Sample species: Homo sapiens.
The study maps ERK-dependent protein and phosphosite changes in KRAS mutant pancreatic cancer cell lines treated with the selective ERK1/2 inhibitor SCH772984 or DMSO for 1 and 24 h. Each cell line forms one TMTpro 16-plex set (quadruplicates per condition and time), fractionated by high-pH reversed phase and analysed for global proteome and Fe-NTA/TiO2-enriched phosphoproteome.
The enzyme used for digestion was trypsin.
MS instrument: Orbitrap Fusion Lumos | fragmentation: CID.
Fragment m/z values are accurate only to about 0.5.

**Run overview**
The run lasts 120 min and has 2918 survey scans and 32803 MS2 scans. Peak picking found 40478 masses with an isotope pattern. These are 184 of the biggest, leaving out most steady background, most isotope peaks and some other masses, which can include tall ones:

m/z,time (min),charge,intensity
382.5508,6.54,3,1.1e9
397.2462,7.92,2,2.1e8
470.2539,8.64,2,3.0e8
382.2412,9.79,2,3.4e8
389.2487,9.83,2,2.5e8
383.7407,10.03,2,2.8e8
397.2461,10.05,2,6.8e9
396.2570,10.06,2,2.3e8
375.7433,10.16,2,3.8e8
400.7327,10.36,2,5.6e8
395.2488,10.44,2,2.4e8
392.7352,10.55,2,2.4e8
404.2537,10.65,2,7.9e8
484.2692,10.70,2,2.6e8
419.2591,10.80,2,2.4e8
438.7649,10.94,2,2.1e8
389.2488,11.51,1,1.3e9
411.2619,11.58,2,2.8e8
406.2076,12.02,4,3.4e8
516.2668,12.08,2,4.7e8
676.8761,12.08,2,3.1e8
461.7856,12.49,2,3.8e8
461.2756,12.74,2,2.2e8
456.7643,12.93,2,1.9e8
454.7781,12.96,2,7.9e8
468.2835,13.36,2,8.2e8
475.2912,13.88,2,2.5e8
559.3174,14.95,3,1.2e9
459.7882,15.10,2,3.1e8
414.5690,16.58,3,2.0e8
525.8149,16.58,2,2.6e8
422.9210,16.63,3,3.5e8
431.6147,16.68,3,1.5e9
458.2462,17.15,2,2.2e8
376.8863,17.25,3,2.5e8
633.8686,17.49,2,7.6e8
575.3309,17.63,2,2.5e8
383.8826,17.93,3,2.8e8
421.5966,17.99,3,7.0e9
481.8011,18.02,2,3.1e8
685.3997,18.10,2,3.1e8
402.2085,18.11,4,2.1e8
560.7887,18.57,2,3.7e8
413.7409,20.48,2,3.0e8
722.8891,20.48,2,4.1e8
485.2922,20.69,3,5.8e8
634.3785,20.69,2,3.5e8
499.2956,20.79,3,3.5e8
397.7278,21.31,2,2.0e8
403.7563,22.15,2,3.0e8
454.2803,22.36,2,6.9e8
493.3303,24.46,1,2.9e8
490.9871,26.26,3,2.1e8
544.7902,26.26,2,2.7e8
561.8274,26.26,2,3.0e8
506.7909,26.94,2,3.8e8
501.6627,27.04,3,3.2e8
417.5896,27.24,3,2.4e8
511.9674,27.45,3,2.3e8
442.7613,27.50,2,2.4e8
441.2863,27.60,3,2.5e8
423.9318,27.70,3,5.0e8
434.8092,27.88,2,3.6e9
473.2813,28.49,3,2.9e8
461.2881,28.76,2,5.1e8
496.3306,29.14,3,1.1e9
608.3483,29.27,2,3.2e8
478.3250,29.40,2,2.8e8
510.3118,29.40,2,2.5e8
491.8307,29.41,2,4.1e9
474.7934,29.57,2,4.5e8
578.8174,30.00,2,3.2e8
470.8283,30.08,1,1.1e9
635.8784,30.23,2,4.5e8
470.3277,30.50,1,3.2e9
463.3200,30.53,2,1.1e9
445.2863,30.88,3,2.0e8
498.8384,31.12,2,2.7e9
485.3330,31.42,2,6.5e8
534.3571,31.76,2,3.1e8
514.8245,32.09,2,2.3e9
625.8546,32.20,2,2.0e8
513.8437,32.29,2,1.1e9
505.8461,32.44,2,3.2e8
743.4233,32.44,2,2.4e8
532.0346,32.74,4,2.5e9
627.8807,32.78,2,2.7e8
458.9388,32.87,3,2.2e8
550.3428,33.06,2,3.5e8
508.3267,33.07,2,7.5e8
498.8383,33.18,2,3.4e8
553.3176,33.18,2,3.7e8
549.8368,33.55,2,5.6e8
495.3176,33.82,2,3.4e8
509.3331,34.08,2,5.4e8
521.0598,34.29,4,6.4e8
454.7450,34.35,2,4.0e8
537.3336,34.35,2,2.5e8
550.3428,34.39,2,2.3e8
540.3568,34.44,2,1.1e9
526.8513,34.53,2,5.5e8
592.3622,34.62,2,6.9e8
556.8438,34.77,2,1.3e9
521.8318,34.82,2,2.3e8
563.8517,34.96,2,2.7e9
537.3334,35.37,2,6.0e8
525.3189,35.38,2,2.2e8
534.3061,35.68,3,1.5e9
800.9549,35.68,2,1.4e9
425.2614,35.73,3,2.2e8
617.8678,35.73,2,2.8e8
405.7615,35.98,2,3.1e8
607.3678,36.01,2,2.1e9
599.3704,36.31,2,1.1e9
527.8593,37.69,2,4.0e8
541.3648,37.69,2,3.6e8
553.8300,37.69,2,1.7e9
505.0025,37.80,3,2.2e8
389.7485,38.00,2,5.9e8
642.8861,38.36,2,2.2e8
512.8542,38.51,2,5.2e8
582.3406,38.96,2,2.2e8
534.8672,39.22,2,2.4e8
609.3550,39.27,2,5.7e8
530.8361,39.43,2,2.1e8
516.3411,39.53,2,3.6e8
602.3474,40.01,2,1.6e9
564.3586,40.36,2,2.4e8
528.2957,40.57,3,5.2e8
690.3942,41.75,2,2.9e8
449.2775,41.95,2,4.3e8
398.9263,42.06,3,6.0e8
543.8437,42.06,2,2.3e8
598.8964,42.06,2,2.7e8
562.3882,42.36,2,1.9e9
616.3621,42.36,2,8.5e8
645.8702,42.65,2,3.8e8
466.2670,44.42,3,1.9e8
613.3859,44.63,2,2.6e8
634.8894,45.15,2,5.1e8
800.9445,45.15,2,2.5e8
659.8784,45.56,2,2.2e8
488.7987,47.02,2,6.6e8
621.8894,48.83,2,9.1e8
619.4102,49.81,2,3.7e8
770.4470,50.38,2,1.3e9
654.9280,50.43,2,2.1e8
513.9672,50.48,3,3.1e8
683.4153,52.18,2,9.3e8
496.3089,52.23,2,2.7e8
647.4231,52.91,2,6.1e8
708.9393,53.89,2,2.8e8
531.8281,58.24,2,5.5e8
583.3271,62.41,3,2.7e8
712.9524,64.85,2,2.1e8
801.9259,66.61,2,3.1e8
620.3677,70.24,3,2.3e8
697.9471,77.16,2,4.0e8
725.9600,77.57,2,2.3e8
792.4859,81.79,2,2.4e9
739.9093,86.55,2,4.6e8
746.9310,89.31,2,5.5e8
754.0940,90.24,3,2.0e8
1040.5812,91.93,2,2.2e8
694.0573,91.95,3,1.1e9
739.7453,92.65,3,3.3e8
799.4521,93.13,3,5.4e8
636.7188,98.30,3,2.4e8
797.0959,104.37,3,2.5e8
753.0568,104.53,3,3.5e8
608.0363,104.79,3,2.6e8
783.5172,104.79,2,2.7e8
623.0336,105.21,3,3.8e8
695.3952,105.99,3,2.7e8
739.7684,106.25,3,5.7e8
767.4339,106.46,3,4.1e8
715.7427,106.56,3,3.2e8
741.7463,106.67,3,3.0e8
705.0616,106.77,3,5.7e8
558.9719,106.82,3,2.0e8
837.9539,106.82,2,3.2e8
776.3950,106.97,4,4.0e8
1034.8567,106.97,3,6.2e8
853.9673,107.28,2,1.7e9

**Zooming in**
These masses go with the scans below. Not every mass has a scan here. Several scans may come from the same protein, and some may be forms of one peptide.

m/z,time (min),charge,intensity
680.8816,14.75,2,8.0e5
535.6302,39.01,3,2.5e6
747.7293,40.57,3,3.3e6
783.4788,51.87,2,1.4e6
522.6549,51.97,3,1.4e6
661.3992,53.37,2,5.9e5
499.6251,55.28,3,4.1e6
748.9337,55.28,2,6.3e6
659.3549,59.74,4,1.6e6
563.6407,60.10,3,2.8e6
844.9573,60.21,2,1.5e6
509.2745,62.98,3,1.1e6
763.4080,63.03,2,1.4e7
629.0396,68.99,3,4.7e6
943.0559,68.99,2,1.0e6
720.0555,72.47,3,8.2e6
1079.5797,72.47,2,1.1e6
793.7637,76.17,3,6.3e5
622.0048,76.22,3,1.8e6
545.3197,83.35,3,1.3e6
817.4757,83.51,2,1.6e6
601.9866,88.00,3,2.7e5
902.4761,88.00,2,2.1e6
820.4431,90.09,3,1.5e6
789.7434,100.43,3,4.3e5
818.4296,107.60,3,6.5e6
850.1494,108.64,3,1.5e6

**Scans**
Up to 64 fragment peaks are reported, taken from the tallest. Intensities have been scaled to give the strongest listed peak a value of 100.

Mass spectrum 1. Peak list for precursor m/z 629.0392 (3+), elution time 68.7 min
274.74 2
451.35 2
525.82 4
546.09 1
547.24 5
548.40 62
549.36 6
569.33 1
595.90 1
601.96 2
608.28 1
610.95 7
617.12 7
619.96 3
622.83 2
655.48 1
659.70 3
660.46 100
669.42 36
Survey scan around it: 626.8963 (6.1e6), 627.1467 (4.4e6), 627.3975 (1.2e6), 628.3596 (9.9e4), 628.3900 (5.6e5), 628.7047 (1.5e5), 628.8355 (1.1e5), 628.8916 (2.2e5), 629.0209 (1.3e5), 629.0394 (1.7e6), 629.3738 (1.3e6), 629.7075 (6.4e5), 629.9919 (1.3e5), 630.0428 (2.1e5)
Ion assignments: 525.82 (b6^2+), 548.40 (y2), 549.36 (y2 isotope), 610.95 (b8-18^2+), 619.96 (b8^2+), 660.46 (b9-18^2+), 669.42 (b9^2+)
Rank 1: (+304.21)-YQINNISTVPK(+304.21) (confidence 90%)
Protein: Tight junction protein 1 (TJP1, Q07157)

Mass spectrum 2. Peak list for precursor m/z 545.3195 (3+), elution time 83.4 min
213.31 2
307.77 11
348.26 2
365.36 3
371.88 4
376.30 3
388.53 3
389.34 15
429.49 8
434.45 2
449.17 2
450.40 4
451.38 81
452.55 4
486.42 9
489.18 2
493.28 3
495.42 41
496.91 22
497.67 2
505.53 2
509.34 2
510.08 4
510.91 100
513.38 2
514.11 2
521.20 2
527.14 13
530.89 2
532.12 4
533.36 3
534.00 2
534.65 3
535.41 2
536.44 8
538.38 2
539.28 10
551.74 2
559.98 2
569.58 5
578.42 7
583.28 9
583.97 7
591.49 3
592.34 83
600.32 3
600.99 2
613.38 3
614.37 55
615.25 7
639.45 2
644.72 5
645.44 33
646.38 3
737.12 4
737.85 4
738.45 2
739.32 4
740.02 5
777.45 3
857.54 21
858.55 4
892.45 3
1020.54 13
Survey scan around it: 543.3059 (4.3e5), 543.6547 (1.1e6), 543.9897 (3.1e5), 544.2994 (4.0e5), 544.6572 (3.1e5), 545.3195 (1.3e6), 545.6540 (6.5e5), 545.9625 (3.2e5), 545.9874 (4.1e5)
Ion assignments: 307.77 (y2^2+), 371.88 (b4^2+), 389.34 (y3^2+), 429.49 (b5^2+), 451.38 (y1), 452.55 (y1 isotope), 486.42 (y5-18^2+), 495.42 (y5^2+), 510.91 (b6^2+), 539.28 (p-18^3+), 583.28 (b7-18^2+), 592.34 (b7^2+), 614.37 (y2), 615.25 (y2 isotope), 645.44 (b3), 646.38 (b3 isotope), 777.45 (y3), 857.54 (b5), 858.55 (b5 isotope), 892.45 (y4), 1020.54 (b6)
Rank 1: (+304.21)-LNLPDYYK(+304.21) (confidence 99%)
Protein: Bromodomain-containing protein 4 (BRD4, O60885)

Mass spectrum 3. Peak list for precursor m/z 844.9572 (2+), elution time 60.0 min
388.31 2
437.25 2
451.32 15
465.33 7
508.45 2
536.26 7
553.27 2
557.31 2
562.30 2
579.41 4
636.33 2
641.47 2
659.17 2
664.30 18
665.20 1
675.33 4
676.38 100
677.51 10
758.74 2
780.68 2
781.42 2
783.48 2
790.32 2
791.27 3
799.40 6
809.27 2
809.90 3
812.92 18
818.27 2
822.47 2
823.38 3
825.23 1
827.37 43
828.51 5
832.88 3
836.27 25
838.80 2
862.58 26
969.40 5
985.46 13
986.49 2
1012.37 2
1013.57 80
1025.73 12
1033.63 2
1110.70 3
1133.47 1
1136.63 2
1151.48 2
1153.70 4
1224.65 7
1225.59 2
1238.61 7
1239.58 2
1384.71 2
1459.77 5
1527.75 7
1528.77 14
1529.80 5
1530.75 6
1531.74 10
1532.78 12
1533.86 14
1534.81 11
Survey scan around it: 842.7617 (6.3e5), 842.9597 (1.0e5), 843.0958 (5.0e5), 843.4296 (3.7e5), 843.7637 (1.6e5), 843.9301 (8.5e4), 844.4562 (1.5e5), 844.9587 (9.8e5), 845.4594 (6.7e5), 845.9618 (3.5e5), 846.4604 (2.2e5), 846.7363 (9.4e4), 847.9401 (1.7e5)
Ion assignments: 437.25 (a1), 451.32 (y1), 465.33 (b1), 536.26 (b2), 579.41 (y2), 636.33 (a3), 664.30 (b3), 665.20 (b3 isotope), 676.38 (y3), 677.51 (y3 isotope), 799.40 (a4), 809.27 (b4-18), 827.37 (b4), 828.51 (b4 isotope), 836.27 (p-18^2+), 862.58 (y4), 985.46 (a5), 1013.57 (b5), 1025.73 (y5), 1110.70 (b6), 1153.70 (y6), 1224.65 (y7), 1225.59 (y7 isotope), 1238.61 (b7), 1239.58 (b7 isotope)
Rank 1: (+304.21)-C(+57.02)AQYWPQK(+304.21) (confidence 99%)
Protein: Tyrosine-protein phosphatase non-receptor type 1 (PTPN1, P18031)

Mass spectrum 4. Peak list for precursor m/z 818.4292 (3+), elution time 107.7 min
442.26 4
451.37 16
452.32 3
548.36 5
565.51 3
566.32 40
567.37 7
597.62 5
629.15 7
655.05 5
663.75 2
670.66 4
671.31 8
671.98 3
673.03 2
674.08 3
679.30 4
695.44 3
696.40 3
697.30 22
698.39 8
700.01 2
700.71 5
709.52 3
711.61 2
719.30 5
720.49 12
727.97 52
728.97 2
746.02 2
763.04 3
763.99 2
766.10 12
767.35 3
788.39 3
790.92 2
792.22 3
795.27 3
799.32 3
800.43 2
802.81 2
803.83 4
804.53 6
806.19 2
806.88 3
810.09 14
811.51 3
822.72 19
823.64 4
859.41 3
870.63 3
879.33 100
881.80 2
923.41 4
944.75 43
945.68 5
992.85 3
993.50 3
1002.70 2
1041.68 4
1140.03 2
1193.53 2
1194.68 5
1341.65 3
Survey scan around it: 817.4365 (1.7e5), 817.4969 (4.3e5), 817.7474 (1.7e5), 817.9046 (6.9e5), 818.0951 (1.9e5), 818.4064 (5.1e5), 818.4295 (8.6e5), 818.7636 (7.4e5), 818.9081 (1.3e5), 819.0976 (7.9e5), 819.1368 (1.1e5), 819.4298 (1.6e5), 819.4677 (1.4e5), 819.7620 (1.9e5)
Ion assignments: 451.37 (y1), 452.32 (y1 isotope), 548.36 (y2-18), 566.32 (y2), 567.37 (y2 isotope), 697.30 (y3 or b4), 766.10 (b11^2+), 822.72 (b12^2+), 879.33 (y12^2+ or b13^2+), 923.41 (y5), 944.75 (b14^2+)
Rank 1: (+304.21)-SGTFC(+57.02)LADTC(+57.02)LLLMDK(+304.21) (confidence 99%)
Protein: Tyrosine-protein phosphatase non-receptor type 1 (PTPN1, P18031)

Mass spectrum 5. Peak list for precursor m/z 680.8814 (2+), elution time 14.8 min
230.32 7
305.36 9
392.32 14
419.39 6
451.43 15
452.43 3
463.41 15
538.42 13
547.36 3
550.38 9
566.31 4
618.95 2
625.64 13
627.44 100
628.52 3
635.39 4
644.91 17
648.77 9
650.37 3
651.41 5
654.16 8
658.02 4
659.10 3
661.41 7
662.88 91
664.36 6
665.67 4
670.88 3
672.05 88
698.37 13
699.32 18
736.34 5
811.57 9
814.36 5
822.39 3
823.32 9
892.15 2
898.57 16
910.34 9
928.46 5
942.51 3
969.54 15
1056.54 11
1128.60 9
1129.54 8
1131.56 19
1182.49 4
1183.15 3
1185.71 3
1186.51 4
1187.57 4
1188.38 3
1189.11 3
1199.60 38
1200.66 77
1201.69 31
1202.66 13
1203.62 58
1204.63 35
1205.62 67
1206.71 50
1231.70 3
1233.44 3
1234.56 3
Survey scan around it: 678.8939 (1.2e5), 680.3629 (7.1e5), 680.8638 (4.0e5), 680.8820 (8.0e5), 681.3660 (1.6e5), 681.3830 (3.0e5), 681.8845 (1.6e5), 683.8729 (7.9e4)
Ion assignments: 392.32 (b1), 451.43 (y1), 452.43 (y1 isotope), 463.41 (b2), 538.42 (y2), 550.38 (b3), 625.64 (y3), 651.41 (a4), 661.41 (b4-18), 672.05 (p-18^2+), 736.34 (b5), 811.57 (y5), 898.57 (y6), 969.54 (y7)
Rank 1: (+304.21)-SASEGSSK(+304.21) (confidence 99%)
Protein: ATP-dependent clpX-like chaperone, mitochondrial (CLPX, O76031)

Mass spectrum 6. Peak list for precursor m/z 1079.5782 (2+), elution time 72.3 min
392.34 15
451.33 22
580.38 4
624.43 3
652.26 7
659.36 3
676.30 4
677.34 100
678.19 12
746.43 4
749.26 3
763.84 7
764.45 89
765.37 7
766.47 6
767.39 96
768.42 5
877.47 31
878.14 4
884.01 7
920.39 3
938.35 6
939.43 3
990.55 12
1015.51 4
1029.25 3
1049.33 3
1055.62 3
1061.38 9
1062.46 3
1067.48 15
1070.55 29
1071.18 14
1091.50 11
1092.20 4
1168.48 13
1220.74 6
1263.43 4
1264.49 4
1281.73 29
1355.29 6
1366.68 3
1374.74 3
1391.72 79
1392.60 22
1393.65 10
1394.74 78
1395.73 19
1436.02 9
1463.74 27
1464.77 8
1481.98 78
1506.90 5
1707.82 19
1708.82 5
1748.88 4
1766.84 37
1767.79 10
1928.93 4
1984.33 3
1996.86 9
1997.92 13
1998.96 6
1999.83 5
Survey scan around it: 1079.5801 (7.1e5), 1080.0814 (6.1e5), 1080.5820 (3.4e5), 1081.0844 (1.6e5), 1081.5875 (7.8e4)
Ion assignments: 392.34 (b1), 451.33 (y1), 580.38 (y2), 624.43 (a3), 652.26 (b3), 659.36 (y3-18), 677.34 (y3), 678.19 (y3 isotope), 746.43 (y4-18), 749.26 (b4-18), 764.45 (y4), 765.37 (y4 isotope), 767.39 (b4), 768.42 (b4 isotope), 877.47 (y5), 884.01 (y13^2+), 920.39 (b6-18), 938.35 (b6), 939.43 (b6 isotope), 990.55 (y6), 1049.33 (b7-18), 1067.48 (b7), 1070.55 (p-18^2+), 1091.50 (y7), 1168.48 (b8), 1220.74 (y8), 1281.73 (b9), 1366.68 (a10), 1374.74 (y10-17), 1391.72 (y10), 1392.60 (y10 isotope), 1394.74 (b10), 1395.73 (b10 isotope), 1463.74 (b11-18), 1464.77 (b11-18 isotope), 1506.90 (y11), 1707.82 (b13), 1708.82 (b13 isotope), 1748.88 (y13-18), 1766.84 (y13), 1767.79 (y13 isotope)
Rank 1: (+304.21)-SPYDGNETLLSPEK(+304.21) (confidence 99%)
Protein: Queuine tRNA-ribosyltransferase catalytic subunit 1 (QTRT1, Q9BXR0)

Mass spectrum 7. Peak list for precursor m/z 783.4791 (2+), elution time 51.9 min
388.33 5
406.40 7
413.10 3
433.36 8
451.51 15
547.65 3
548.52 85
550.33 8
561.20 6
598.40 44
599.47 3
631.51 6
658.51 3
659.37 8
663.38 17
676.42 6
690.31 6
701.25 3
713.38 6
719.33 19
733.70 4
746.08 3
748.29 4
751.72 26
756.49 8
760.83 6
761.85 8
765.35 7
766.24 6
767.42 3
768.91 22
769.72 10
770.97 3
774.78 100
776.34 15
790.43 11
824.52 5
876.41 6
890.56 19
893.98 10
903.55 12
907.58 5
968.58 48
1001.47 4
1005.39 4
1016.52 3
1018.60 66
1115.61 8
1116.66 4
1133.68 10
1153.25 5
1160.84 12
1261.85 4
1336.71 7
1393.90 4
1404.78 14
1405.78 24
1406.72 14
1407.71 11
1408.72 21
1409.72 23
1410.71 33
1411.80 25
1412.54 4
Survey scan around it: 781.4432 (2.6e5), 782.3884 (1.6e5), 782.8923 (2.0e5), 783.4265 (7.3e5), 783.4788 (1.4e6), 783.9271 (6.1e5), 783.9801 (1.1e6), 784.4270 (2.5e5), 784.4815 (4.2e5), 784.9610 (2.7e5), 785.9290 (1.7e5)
Ion assignments: 406.40 (b1), 433.36 (y1-18), 451.51 (y1), 548.52 (y2), 550.33 (b3), 658.51 (y3-18), 659.37 (y3-17), 663.38 (b4), 676.42 (y3), 774.78 (p-18^2+), 776.34 (b5), 790.43 (y4), 890.56 (b6), 903.55 (y5), 1001.47 (b7-17), 1016.52 (y6), 1018.60 (b7), 1115.61 (b8), 1116.66 (b8 isotope), 1160.84 (y8)
Rank 1: (+304.21)-TGSLLNQPK(+304.21) (confidence 99%)
Protein: Claspin (CLSPN, Q9HAW4)

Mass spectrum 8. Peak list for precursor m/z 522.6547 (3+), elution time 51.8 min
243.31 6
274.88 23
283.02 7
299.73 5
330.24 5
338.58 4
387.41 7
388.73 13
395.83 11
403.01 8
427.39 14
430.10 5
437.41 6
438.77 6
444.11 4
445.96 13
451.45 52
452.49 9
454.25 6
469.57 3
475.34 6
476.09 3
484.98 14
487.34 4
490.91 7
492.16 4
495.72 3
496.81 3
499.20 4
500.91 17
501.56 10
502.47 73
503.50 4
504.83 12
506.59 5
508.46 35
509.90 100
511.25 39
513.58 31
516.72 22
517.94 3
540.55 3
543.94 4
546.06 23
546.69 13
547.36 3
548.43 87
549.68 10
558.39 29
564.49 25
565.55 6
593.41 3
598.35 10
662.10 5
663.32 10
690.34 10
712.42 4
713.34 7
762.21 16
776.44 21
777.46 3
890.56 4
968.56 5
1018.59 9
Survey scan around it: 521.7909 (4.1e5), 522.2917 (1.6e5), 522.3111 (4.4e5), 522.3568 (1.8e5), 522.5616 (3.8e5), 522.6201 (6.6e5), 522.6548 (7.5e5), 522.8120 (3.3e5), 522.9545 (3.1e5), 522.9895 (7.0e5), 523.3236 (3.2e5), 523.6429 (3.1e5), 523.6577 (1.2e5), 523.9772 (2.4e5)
The same neutral mass as scan 7, in a different charge state and at about the same time. Recurring here: that scan's b4, b5, b6, b7, y1 and y2.
Ion assignments: 274.88 (y2^2+), 388.73 (b5^2+), 395.83 (y4^2+), 445.96 (b6^2+), 451.45 (y1), 500.91 (b7-18^2+), 509.90 (b7^2+), 516.72 (p-18^3+), 548.43 (y2), 558.39 (b8^2+), 663.32 (b4), 776.44 (b5), 777.46 (b5 isotope), 890.56 (b6), 1018.59 (b7)
Rank 1: (+304.21)-TGSLLNQPK(+304.21) (confidence 99%)
Protein: Claspin (CLSPN, Q9HAW4)

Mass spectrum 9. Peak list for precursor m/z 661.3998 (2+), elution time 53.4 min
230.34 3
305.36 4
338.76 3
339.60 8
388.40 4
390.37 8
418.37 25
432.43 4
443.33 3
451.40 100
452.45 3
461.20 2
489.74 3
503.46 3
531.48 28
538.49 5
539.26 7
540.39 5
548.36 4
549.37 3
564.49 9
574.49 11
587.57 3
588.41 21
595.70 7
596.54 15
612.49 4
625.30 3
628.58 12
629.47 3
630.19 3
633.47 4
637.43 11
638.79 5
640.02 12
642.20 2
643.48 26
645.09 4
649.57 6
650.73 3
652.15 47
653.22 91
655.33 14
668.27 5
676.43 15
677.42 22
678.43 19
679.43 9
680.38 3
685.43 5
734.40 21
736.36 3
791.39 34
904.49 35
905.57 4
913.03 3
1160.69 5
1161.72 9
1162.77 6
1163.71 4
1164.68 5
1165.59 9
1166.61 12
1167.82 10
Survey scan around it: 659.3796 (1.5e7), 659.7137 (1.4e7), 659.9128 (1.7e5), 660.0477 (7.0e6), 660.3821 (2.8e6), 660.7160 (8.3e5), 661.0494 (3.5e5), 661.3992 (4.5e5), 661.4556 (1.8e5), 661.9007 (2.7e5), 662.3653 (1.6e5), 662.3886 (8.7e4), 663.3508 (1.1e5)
Ion assignments: 390.37 (a1), 418.37 (b1), 443.33 (y5), 503.46 (a2), 531.48 (b2), 588.41 (b3), 637.43 (y7), 652.15 (p-18^2+), 653.22 (p-17^2+), 685.43 (b4), 734.40 (y8), 791.39 (y9), 904.49 (y10), 905.57 (y10 isotope)
Rank 1: (+304.21)-LLGPPPPGGGR (confidence 99%)
Protein: Pre-B-cell leukemia transcription factor 2 (PBX2, P40425)

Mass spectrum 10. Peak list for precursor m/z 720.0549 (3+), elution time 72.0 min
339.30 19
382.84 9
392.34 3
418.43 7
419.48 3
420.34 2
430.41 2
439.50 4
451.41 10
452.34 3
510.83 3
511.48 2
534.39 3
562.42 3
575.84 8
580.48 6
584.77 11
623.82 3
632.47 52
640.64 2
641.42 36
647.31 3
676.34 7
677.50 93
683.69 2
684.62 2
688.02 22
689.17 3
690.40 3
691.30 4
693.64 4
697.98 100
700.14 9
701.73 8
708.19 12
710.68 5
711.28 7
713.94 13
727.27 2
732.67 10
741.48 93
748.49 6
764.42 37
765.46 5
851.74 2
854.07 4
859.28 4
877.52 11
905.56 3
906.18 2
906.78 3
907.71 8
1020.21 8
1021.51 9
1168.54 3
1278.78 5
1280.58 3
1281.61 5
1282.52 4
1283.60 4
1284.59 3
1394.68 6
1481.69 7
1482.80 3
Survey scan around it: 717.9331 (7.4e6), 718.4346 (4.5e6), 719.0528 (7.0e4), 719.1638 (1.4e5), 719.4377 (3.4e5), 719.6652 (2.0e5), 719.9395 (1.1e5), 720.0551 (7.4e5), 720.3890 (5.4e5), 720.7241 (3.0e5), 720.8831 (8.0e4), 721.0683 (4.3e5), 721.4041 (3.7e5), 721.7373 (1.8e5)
Same neutral mass as scan 6, in a different charge state and at about the same time. Recurring here: that scan's b8, b9, b10, y1, y2, y3, y4 and y5.
Ion assignments: 339.30 (y3^2+), 382.84 (y4^2+), 392.34 (b1), 451.41 (y1), 452.34 (y1 isotope), 534.39 (b7^2+), 562.42 (y2-18), 575.84 (b8-18^2+), 580.48 (y2), 584.77 (b8^2+), 632.47 (b9-18^2+), 641.42 (b9^2+), 677.50 (y3), 697.98 (b10^2+), 732.67 (b11-18^2+), 741.48 (b11^2+), 764.42 (y4), 765.46 (y4 isotope), 877.52 (y5), 1168.54 (b8), 1281.61 (b9), 1282.52 (b9 isotope), 1394.68 (b10), 1481.69 (b11), 1482.80 (b11 isotope)
Rank 1: (+304.21)-SPYDGNETLLSPEK(+304.21) (confidence 99%)
Protein: Queuine tRNA-ribosyltransferase catalytic subunit 1 (QTRT1, Q9BXR0)

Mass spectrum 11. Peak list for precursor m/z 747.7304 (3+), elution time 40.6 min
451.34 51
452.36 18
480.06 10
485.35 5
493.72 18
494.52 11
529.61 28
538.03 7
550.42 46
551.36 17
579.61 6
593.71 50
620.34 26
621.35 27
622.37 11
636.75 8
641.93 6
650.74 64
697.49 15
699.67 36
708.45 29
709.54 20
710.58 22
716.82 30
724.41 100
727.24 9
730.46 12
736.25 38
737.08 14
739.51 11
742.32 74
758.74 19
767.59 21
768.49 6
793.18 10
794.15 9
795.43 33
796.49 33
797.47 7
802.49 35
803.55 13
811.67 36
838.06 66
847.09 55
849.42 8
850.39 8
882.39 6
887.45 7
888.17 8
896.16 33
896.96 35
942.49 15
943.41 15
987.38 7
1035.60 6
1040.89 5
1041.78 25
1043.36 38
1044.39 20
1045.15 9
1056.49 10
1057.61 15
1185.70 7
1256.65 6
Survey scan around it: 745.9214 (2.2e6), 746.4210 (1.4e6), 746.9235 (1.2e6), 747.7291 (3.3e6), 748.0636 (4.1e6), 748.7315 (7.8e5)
Ion assignments: 451.34 (y1), 452.36 (y1 isotope), 493.72 (b6^2+), 529.61 (b7^2+), 550.42 (y2), 551.36 (y2 isotope), 579.61 (y13^3+), 593.71 (b8^2+), 620.34 (b3), 621.35 (y3), 622.37 (y3 isotope), 650.74 (b9^2+), 708.45 (y4), 730.46 (b4-18), 767.59 (b11^2+), 795.43 (y5), 811.67 (y12^2+), 849.42 (b5), 896.16 (b14^2+), 942.49 (y6), 1056.49 (y7), 1057.61 (b7), 1185.70 (b8)
Rank 1: (+304.21)-EADQTHAQNFSSAVK(+304.21) (confidence 99%)
Protein: Transmembrane protein 201 (TMEM201, Q5SNT2)

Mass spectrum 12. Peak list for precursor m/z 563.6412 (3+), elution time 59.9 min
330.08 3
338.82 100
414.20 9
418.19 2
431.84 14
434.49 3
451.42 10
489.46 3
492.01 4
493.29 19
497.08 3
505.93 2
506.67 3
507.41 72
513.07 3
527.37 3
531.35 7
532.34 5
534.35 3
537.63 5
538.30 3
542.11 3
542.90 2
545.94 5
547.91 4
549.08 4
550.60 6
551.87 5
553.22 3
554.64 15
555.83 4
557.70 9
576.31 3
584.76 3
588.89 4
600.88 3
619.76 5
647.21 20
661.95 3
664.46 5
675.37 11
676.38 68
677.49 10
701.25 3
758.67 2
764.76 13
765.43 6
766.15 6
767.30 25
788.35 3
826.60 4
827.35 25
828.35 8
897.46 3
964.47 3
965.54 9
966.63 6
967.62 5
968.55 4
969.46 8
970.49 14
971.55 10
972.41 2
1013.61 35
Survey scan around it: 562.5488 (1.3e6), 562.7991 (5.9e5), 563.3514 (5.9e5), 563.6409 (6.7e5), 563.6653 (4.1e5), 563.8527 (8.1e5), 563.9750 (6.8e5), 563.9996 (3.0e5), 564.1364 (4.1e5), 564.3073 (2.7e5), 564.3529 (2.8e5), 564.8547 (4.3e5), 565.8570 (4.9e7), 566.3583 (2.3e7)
Same neutral mass as scan 3, in a different charge state and at about the same time. The peaks in common include that scan's b3, b4, b5, y1 and y3.
Ion assignments: 338.82 (y3^2+), 414.20 (b4^2+), 431.84 (y4^2+), 451.42 (y1), 507.41 (b5^2+), 557.70 (p-18^3+), 647.21 (b3-17), 664.46 (b3), 676.38 (y3), 677.49 (y3 isotope), 827.35 (b4), 828.35 (b4 isotope), 1013.61 (b5)
Rank 1: (+304.21)-C(+57.02)AQYWPQK(+304.21) (confidence 90%)
Protein: Tyrosine-protein phosphatase non-receptor type 1 (PTPN1, P18031)

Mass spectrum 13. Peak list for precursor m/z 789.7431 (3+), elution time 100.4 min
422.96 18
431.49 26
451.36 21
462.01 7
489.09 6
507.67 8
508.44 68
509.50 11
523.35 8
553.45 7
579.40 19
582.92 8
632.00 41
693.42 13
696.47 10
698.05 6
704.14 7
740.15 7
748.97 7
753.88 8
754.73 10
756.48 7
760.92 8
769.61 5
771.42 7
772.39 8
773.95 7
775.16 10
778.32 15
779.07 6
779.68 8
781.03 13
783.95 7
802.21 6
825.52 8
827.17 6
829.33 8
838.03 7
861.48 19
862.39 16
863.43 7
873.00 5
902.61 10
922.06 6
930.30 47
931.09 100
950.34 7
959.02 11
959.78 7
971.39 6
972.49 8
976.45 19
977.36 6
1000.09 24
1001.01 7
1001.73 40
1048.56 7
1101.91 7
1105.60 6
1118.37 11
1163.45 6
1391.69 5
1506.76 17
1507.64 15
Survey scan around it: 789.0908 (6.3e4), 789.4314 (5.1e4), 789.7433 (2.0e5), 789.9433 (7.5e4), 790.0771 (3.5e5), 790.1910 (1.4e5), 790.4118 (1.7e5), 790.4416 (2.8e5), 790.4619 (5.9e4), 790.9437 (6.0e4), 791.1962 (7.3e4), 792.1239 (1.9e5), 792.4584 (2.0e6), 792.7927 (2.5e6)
Ion assignments: 431.49 (y6^2+), 451.36 (y1), 508.44 (y2), 509.50 (y2 isotope), 523.35 (b2), 553.45 (y8^2+), 579.40 (y3), 632.00 (b8^2+), 693.42 (y4), 696.47 (b9^2+), 838.03 (b12^2+), 861.48 (y6), 930.30 (b14^2+), 959.02 (b15^2+), 976.45 (y7), 977.36 (y7 isotope), 1048.56 (b6), 1105.60 (y8), 1163.45 (b7), 1391.69 (b9), 1506.76 (b10), 1507.64 (b10 isotope)
Rank 1: (+304.21)-SMPEIWDVEDPANAGK(+304.21) (confidence 99%)
Protein: Protein C-mannosyl-transferase DPY19L1 (DPY19L1, Q2PZI1)

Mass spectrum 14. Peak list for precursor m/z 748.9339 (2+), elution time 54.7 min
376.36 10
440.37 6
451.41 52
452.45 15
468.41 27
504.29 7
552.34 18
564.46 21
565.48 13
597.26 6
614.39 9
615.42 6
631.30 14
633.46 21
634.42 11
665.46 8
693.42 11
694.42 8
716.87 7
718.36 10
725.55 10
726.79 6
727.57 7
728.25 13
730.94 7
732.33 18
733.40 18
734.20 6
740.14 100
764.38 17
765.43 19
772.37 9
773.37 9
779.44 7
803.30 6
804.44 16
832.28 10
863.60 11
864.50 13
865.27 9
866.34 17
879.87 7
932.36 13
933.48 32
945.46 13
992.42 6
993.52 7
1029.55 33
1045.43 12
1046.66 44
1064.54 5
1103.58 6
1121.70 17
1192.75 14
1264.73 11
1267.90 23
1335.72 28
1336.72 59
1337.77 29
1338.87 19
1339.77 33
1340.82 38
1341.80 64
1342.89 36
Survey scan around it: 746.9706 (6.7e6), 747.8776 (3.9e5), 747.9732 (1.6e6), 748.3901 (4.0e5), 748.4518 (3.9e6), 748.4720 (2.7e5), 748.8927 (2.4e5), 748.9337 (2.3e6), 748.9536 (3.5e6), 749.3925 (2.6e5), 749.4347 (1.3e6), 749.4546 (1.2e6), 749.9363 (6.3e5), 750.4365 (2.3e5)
Ion assignments: 440.37 (a1), 451.41 (y1), 452.45 (y1 isotope), 468.41 (b1), 552.34 (y2), 631.30 (b2), 665.46 (y3), 718.36 (b3), 740.14 (p-18^2+), 779.44 (y4), 832.28 (b4), 866.34 (y5), 945.46 (b5), 1029.55 (y6), 1046.66 (b6)
Rank 1: (+304.21)-YYSNLTK(+304.21) (confidence 98%)
Protein: Eukaryotic elongation factor 2 kinase (EEF2K, O00418)

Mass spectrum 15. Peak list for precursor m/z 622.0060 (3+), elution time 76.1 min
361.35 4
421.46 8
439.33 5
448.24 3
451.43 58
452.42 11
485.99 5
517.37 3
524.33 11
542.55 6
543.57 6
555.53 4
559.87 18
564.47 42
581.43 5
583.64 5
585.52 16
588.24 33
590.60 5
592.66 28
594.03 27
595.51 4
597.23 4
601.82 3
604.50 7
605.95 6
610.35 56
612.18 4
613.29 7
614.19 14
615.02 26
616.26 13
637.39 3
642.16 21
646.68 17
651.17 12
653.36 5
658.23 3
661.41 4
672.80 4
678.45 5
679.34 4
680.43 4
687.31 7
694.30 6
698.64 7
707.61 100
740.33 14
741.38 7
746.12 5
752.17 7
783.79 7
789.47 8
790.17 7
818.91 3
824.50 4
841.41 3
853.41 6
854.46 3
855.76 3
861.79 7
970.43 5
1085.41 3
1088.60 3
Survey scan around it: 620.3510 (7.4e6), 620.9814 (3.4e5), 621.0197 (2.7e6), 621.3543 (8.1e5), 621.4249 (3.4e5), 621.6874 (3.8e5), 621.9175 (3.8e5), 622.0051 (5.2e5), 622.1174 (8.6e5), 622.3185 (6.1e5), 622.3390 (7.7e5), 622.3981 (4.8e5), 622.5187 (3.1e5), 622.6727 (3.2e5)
Ion assignments: 451.43 (y1), 452.42 (y1 isotope), 564.47 (y2), 581.43 (b2), 594.03 (b7^2+), 651.17 (b8^2+), 678.45 (y3), 694.30 (b3), 707.61 (b9^2+), 841.41 (b4), 970.43 (b5), 1085.41 (b6)
Rank 1: (+304.21)-EM(+15.99)IFEDTNLK(+304.21) (confidence 99%)
Protein: Tyrosine-protein phosphatase non-receptor type 1 (PTPN1, P18031)

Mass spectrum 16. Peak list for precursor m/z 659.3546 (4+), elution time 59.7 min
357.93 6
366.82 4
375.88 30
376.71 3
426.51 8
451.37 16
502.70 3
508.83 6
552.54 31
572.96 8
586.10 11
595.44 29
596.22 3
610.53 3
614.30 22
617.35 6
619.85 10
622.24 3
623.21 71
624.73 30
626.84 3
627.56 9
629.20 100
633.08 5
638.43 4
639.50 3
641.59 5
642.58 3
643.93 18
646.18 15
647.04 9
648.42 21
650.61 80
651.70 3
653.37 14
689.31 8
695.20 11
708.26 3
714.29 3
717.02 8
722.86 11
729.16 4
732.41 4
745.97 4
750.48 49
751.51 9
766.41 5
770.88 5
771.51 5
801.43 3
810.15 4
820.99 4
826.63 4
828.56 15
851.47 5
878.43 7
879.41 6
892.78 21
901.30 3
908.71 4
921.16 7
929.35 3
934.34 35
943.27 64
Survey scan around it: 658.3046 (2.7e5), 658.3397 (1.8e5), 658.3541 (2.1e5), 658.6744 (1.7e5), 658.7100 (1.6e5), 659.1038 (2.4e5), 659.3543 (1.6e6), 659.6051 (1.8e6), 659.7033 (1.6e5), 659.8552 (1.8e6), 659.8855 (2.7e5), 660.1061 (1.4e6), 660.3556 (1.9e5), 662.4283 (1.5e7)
Ion assignments: 375.88 (y4^2+), 426.51 (y5^2+), 451.37 (y1), 552.54 (y2), 572.96 (b7^2+), 586.10 (y12^3+), 629.20 (b13^3+), 653.37 (y3), 695.20 (b15^3+), 745.97 (y10^2+), 750.48 (y4), 751.51 (y4 isotope), 766.41 (b4), 810.15 (y11^2+), 828.56 (b11^2+), 851.47 (y5), 892.78 (b12^2+), 943.27 (b13^2+)
Rank 1: (+304.21)-SINFLHQVC(+57.02)HDQTPTTK(+304.21) (confidence 99%)
Protein: Gamma-tubulin complex component 3 (TUBGCP3, Q96CW5)

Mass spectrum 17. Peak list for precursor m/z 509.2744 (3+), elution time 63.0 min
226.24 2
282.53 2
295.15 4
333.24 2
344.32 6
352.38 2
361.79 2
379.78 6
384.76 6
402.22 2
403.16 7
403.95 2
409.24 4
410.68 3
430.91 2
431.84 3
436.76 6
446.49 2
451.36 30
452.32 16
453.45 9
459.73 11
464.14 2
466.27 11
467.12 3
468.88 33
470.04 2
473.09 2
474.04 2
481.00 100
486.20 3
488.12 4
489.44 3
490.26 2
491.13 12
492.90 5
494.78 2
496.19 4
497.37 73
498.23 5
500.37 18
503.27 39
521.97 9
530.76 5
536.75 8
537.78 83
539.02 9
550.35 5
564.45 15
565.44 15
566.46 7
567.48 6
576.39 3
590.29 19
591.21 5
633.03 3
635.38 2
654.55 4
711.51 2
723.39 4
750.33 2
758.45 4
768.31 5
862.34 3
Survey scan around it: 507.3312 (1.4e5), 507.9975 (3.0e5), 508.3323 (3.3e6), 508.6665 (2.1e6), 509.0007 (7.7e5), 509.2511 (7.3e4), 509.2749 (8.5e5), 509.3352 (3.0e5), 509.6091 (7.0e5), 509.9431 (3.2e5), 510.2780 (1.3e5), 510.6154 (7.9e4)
Ion assignments: 384.76 (y8^2+), 409.24 (y3), 459.73 (y10-18^2+), 466.27 (y4), 467.12 (y4 isotope), 468.88 (y10^2+), 491.13 (b1), 503.27 (p-18^3+), 521.97 (b8-18^2+), 590.29 (b2), 591.21 (b2 isotope), 758.45 (b4), 768.31 (y8)
Rank 1: (+304.21)-WVPAGGSTGFSR (confidence 99%)
Protein: Protein enabled homolog (ENAH, Q8N8S7)

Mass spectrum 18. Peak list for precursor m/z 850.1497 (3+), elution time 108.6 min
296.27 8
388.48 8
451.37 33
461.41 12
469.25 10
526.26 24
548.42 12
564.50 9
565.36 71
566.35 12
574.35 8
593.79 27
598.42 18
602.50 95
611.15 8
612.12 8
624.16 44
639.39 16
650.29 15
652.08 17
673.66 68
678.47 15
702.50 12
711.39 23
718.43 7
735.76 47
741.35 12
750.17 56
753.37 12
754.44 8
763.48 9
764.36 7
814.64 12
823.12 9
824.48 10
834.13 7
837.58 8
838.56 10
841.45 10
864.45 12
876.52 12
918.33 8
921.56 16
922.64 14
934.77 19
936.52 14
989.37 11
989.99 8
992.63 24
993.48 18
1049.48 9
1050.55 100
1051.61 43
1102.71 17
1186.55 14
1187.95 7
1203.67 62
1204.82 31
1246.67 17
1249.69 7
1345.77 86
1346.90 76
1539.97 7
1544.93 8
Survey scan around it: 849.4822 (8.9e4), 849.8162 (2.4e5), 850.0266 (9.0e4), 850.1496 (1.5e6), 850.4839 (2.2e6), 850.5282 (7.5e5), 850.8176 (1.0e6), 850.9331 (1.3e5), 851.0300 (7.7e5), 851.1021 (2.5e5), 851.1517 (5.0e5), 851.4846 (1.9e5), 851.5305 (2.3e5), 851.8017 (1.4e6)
Ion assignments: 451.37 (y1), 461.41 (b5^2+), 565.36 (y2 or b2), 574.35 (b7^2+), 602.50 (y8^2+), 624.16 (b8^2+), 652.08 (y9^2+), 673.66 (b9^2+), 678.47 (y3 or b3), 750.17 (y11^2+), 814.64 (y12^2+), 834.13 (b12-18^2+), 864.45 (y5), 921.56 (b5), 992.63 (y15^2+ or b15^2+), 1049.48 (b16^2+), 1050.55 (b6), 1051.61 (b6 isotope), 1203.67 (y8), 1204.82 (y8 isotope), 1246.67 (b8), 1345.77 (b9), 1346.90 (b9 isotope)
Rank 1: (+304.21)-LM(+15.99)LGWEPVVPLEEGLNK(+304.21) (confidence 98%)
Protein: UDP-glucuronic acid decarboxylase 1 (UXS1, Q8NBZ7)

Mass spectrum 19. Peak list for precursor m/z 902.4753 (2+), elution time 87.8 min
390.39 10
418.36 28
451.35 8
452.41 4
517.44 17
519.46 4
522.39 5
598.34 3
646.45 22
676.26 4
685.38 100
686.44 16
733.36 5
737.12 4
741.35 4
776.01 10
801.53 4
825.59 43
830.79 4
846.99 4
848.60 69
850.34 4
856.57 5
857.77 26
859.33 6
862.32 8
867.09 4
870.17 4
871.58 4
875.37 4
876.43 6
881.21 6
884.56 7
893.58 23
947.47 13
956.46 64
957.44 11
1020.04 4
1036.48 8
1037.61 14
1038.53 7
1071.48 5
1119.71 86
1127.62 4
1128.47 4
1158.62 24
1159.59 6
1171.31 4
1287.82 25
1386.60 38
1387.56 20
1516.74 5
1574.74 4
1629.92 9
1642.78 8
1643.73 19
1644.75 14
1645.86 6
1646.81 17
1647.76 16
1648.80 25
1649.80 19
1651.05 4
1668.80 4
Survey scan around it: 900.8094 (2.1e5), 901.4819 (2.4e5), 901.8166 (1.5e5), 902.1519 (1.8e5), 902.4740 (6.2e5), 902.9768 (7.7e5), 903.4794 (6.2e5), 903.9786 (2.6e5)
Ion assignments: 390.39 (a1), 418.36 (b1), 451.35 (y3), 517.44 (b2), 598.34 (y4), 646.45 (b3), 685.38 (y5), 686.44 (y5 isotope), 733.36 (b4), 848.60 (b5), 857.77 (y7), 893.58 (p-18^2+), 947.47 (b6), 956.46 (y8), 957.44 (y8 isotope), 1071.48 (y9), 1119.71 (b8), 1158.62 (y10), 1159.59 (y10 isotope), 1287.82 (y11), 1386.60 (y12), 1387.56 (y12 isotope), 1516.74 (b11), 1629.92 (b12)
Rank 1: (+304.21)-IVESDVGDSFYIR (confidence 99%)
Protein: Tight junction protein 1 (TJP1, Q07157)

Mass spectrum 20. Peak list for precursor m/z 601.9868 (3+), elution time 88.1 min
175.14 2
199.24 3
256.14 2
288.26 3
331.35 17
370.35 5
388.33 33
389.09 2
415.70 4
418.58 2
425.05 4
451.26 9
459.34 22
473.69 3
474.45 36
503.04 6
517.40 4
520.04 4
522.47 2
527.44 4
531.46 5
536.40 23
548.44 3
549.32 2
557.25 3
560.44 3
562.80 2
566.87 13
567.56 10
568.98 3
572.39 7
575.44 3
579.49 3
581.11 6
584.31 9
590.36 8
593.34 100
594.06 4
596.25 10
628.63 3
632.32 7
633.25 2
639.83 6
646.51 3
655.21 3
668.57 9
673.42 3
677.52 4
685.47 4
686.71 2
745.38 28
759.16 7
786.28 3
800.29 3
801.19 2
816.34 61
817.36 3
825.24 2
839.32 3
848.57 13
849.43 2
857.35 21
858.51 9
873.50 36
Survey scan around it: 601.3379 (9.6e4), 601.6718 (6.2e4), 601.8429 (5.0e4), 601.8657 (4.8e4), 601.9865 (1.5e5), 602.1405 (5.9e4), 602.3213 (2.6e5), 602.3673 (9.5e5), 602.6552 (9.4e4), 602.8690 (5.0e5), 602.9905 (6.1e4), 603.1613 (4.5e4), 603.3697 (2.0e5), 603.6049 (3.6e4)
The same neutral mass as scan 19, in a different charge state and at about the same time. Recurring here: scan 19's b2, b3, b5, y3 and y7.
Ion assignments: 175.14 (y1), 288.26 (y2), 451.26 (y3), 474.45 (b6^2+), 517.40 (b2), 536.40 (y9^2+), 596.25 (p-18^3+), 646.51 (b3), 668.57 (b10-18^2+), 800.29 (y6), 848.57 (b5), 849.43 (b5 isotope), 857.35 (y7), 858.51 (y7 isotope)
Rank 1: (+304.21)-IVESDVGDSFYIR (confidence 90%)
Protein: Tight junction protein 1 (TJP1, Q07157)

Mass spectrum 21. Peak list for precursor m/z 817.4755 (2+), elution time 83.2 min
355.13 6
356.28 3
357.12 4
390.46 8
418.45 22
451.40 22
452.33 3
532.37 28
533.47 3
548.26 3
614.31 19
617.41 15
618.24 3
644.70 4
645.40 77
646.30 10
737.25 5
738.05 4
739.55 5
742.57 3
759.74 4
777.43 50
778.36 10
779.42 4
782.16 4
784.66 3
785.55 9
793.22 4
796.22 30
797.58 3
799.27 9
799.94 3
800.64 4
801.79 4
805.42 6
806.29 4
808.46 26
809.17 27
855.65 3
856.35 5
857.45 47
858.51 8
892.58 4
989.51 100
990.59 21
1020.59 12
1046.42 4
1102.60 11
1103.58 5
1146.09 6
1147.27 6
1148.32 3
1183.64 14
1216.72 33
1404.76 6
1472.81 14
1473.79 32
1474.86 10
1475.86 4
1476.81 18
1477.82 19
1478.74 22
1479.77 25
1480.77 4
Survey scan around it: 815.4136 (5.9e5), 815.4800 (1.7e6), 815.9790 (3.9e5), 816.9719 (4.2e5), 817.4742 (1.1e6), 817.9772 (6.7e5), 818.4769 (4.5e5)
Same neutral mass as scan 2, in a different charge state and at about the same time. Shared peaks include scan 2's b3, b5, b6, y1, y2, y3 and y4.
Ion assignments: 418.45 (b1), 451.40 (y1), 452.33 (y1 isotope), 532.37 (b2), 533.47 (b2 isotope), 614.31 (y2), 617.41 (a3), 645.40 (b3), 646.30 (b3 isotope), 742.57 (b4), 777.43 (y3), 778.36 (y3 isotope), 808.46 (p-18^2+), 857.45 (b5), 858.51 (b5 isotope), 892.58 (y4), 989.51 (y5), 990.59 (y5 isotope), 1020.59 (b6), 1102.60 (y6), 1103.58 (y6 isotope), 1183.64 (b7), 1216.72 (y7)
Rank 1: (+304.21)-LNLPDYYK(+304.21) (confidence 99%)
Protein: Bromodomain-containing protein 4 (BRD4, O60885)

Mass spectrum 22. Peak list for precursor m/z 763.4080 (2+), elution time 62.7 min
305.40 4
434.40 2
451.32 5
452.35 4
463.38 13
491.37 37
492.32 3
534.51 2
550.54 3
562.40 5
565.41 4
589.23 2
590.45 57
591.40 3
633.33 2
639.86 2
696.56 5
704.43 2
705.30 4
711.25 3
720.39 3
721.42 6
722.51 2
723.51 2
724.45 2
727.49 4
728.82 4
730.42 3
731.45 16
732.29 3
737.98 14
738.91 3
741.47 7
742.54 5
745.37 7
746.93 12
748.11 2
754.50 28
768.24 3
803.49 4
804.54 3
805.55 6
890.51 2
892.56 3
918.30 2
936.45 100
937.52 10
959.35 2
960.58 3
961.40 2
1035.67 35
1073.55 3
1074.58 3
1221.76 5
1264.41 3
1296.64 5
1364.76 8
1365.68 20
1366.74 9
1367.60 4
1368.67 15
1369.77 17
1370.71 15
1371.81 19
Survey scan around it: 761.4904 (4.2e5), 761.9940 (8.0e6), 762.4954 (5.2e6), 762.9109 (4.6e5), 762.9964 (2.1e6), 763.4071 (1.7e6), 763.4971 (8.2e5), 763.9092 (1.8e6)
Ion assignments: 463.38 (a1), 491.37 (b1), 492.32 (b1 isotope), 562.40 (a2), 590.45 (b2), 591.40 (b2 isotope), 730.42 (a4), 754.50 (p-18^2+), 936.45 (y10), 937.52 (y10 isotope), 959.35 (b7), 1035.67 (y11)
Rank 1: (+304.21)-WVPAGGSTGFSR (confidence 95%)
Protein: Protein enabled homolog (ENAH, Q8N8S7)

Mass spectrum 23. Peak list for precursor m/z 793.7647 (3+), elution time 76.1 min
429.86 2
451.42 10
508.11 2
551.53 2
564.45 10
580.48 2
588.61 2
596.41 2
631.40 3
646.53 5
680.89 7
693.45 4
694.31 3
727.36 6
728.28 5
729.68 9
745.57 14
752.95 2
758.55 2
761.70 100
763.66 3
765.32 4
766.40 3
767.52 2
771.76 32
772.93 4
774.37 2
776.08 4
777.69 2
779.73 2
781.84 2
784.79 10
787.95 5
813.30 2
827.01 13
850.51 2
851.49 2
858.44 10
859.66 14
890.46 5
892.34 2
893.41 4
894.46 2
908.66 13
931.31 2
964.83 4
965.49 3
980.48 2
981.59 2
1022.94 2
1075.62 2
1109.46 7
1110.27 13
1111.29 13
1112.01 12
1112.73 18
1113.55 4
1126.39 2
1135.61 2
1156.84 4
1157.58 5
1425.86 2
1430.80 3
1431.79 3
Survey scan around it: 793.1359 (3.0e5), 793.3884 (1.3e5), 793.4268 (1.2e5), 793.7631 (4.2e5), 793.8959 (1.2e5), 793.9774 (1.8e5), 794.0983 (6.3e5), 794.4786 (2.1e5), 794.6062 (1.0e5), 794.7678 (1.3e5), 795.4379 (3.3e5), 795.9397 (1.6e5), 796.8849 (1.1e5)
Ion assignments: 451.42 (y1), 564.45 (y2), 680.89 (b9^2+), 727.36 (y3), 745.57 (b10^2+), 787.95 (p-18^3+), 827.01 (b11^2+), 890.46 (y4), 908.66 (b12^2+), 981.59 (y13^2+)
Rank 1: (+304.21)-LC(+57.02)RPC(+57.02)QAAVEYYIK(+304.21) (confidence 99%)
Protein: Transmembrane protein 201 (TMEM201, Q5SNT2)

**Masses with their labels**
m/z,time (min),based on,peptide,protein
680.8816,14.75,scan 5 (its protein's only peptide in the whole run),(+304.21)-SASEGSSK(+304.21),CLPX (rests on one peptide)
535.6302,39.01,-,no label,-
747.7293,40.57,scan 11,(+304.21)-EADQTHAQNFSSAVK(+304.21),TMEM201
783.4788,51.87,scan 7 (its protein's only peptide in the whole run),(+304.21)-TGSLLNQPK(+304.21),CLSPN (rests on one peptide)
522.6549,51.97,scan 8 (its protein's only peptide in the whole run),(+304.21)-TGSLLNQPK(+304.21),CLSPN (rests on one peptide)
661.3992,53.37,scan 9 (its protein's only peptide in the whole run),(+304.21)-LLGPPPPGGGR,PBX2 (rests on one peptide)
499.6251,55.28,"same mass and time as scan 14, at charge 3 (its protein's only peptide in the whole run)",(+304.21)-YYSNLTK(+304.21),EEF2K (rests on one peptide)
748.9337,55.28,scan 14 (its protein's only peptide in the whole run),(+304.21)-YYSNLTK(+304.21),EEF2K (rests on one peptide)
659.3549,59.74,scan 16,(+304.21)-SINFLHQVC(+57.02)HDQTPTTK(+304.21),TUBGCP3
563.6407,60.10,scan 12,(+304.21)-C(+57.02)AQYWPQK(+304.21),PTPN1
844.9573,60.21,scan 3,(+304.21)-C(+57.02)AQYWPQK(+304.21),PTPN1
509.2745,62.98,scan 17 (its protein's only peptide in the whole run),(+304.21)-WVPAGGSTGFSR,ENAH (rests on one peptide)
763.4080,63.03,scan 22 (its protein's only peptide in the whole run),(+304.21)-WVPAGGSTGFSR,ENAH (rests on one peptide)
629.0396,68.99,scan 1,(+304.21)-YQINNISTVPK(+304.21),TJP1
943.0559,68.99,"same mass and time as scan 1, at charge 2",(+304.21)-YQINNISTVPK(+304.21),TJP1
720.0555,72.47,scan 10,(+304.21)-SPYDGNETLLSPEK(+304.21),QTRT1
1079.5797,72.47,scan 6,(+304.21)-SPYDGNETLLSPEK(+304.21),QTRT1
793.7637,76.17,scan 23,(+304.21)-LC(+57.02)RPC(+57.02)QAAVEYYIK(+304.21),TMEM201
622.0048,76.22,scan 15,(+304.21)-EM(+15.99)IFEDTNLK(+304.21),PTPN1
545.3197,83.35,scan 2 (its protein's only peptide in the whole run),(+304.21)-LNLPDYYK(+304.21),BRD4 (rests on one peptide)
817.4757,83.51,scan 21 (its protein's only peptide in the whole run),(+304.21)-LNLPDYYK(+304.21),BRD4 (rests on one peptide)
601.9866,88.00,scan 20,(+304.21)-IVESDVGDSFYIR,TJP1
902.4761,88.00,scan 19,(+304.21)-IVESDVGDSFYIR,TJP1
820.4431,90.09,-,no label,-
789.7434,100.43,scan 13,(+304.21)-SMPEIWDVEDPANAGK(+304.21),DPY19L1
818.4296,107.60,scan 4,(+304.21)-SGTFC(+57.02)LADTC(+57.02)LLLMDK(+304.21),PTPN1
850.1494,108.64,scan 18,(+304.21)-LM(+15.99)LGWEPVVPLEEGLNK(+304.21),UXS1

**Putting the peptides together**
- Scans 1, 19 and 20: 2 peptides of Tight junction protein 1 (TJP1, Q07157). These scans cover residues 510-522 and 1602-1612 of its 1748 residues.
- Scans 3, 4, 12 and 15: 3 peptides of Tyrosine-protein phosphatase non-receptor type 1 (PTPN1, P18031). These scans cover residues 121-128, 132-141 and 222-237 of its 435 residues.
- Scans 11 and 23: 2 peptides of Transmembrane protein 201 (TMEM201, Q5SNT2). These scans cover residues 163-176 and 195-209 of its 666 residues.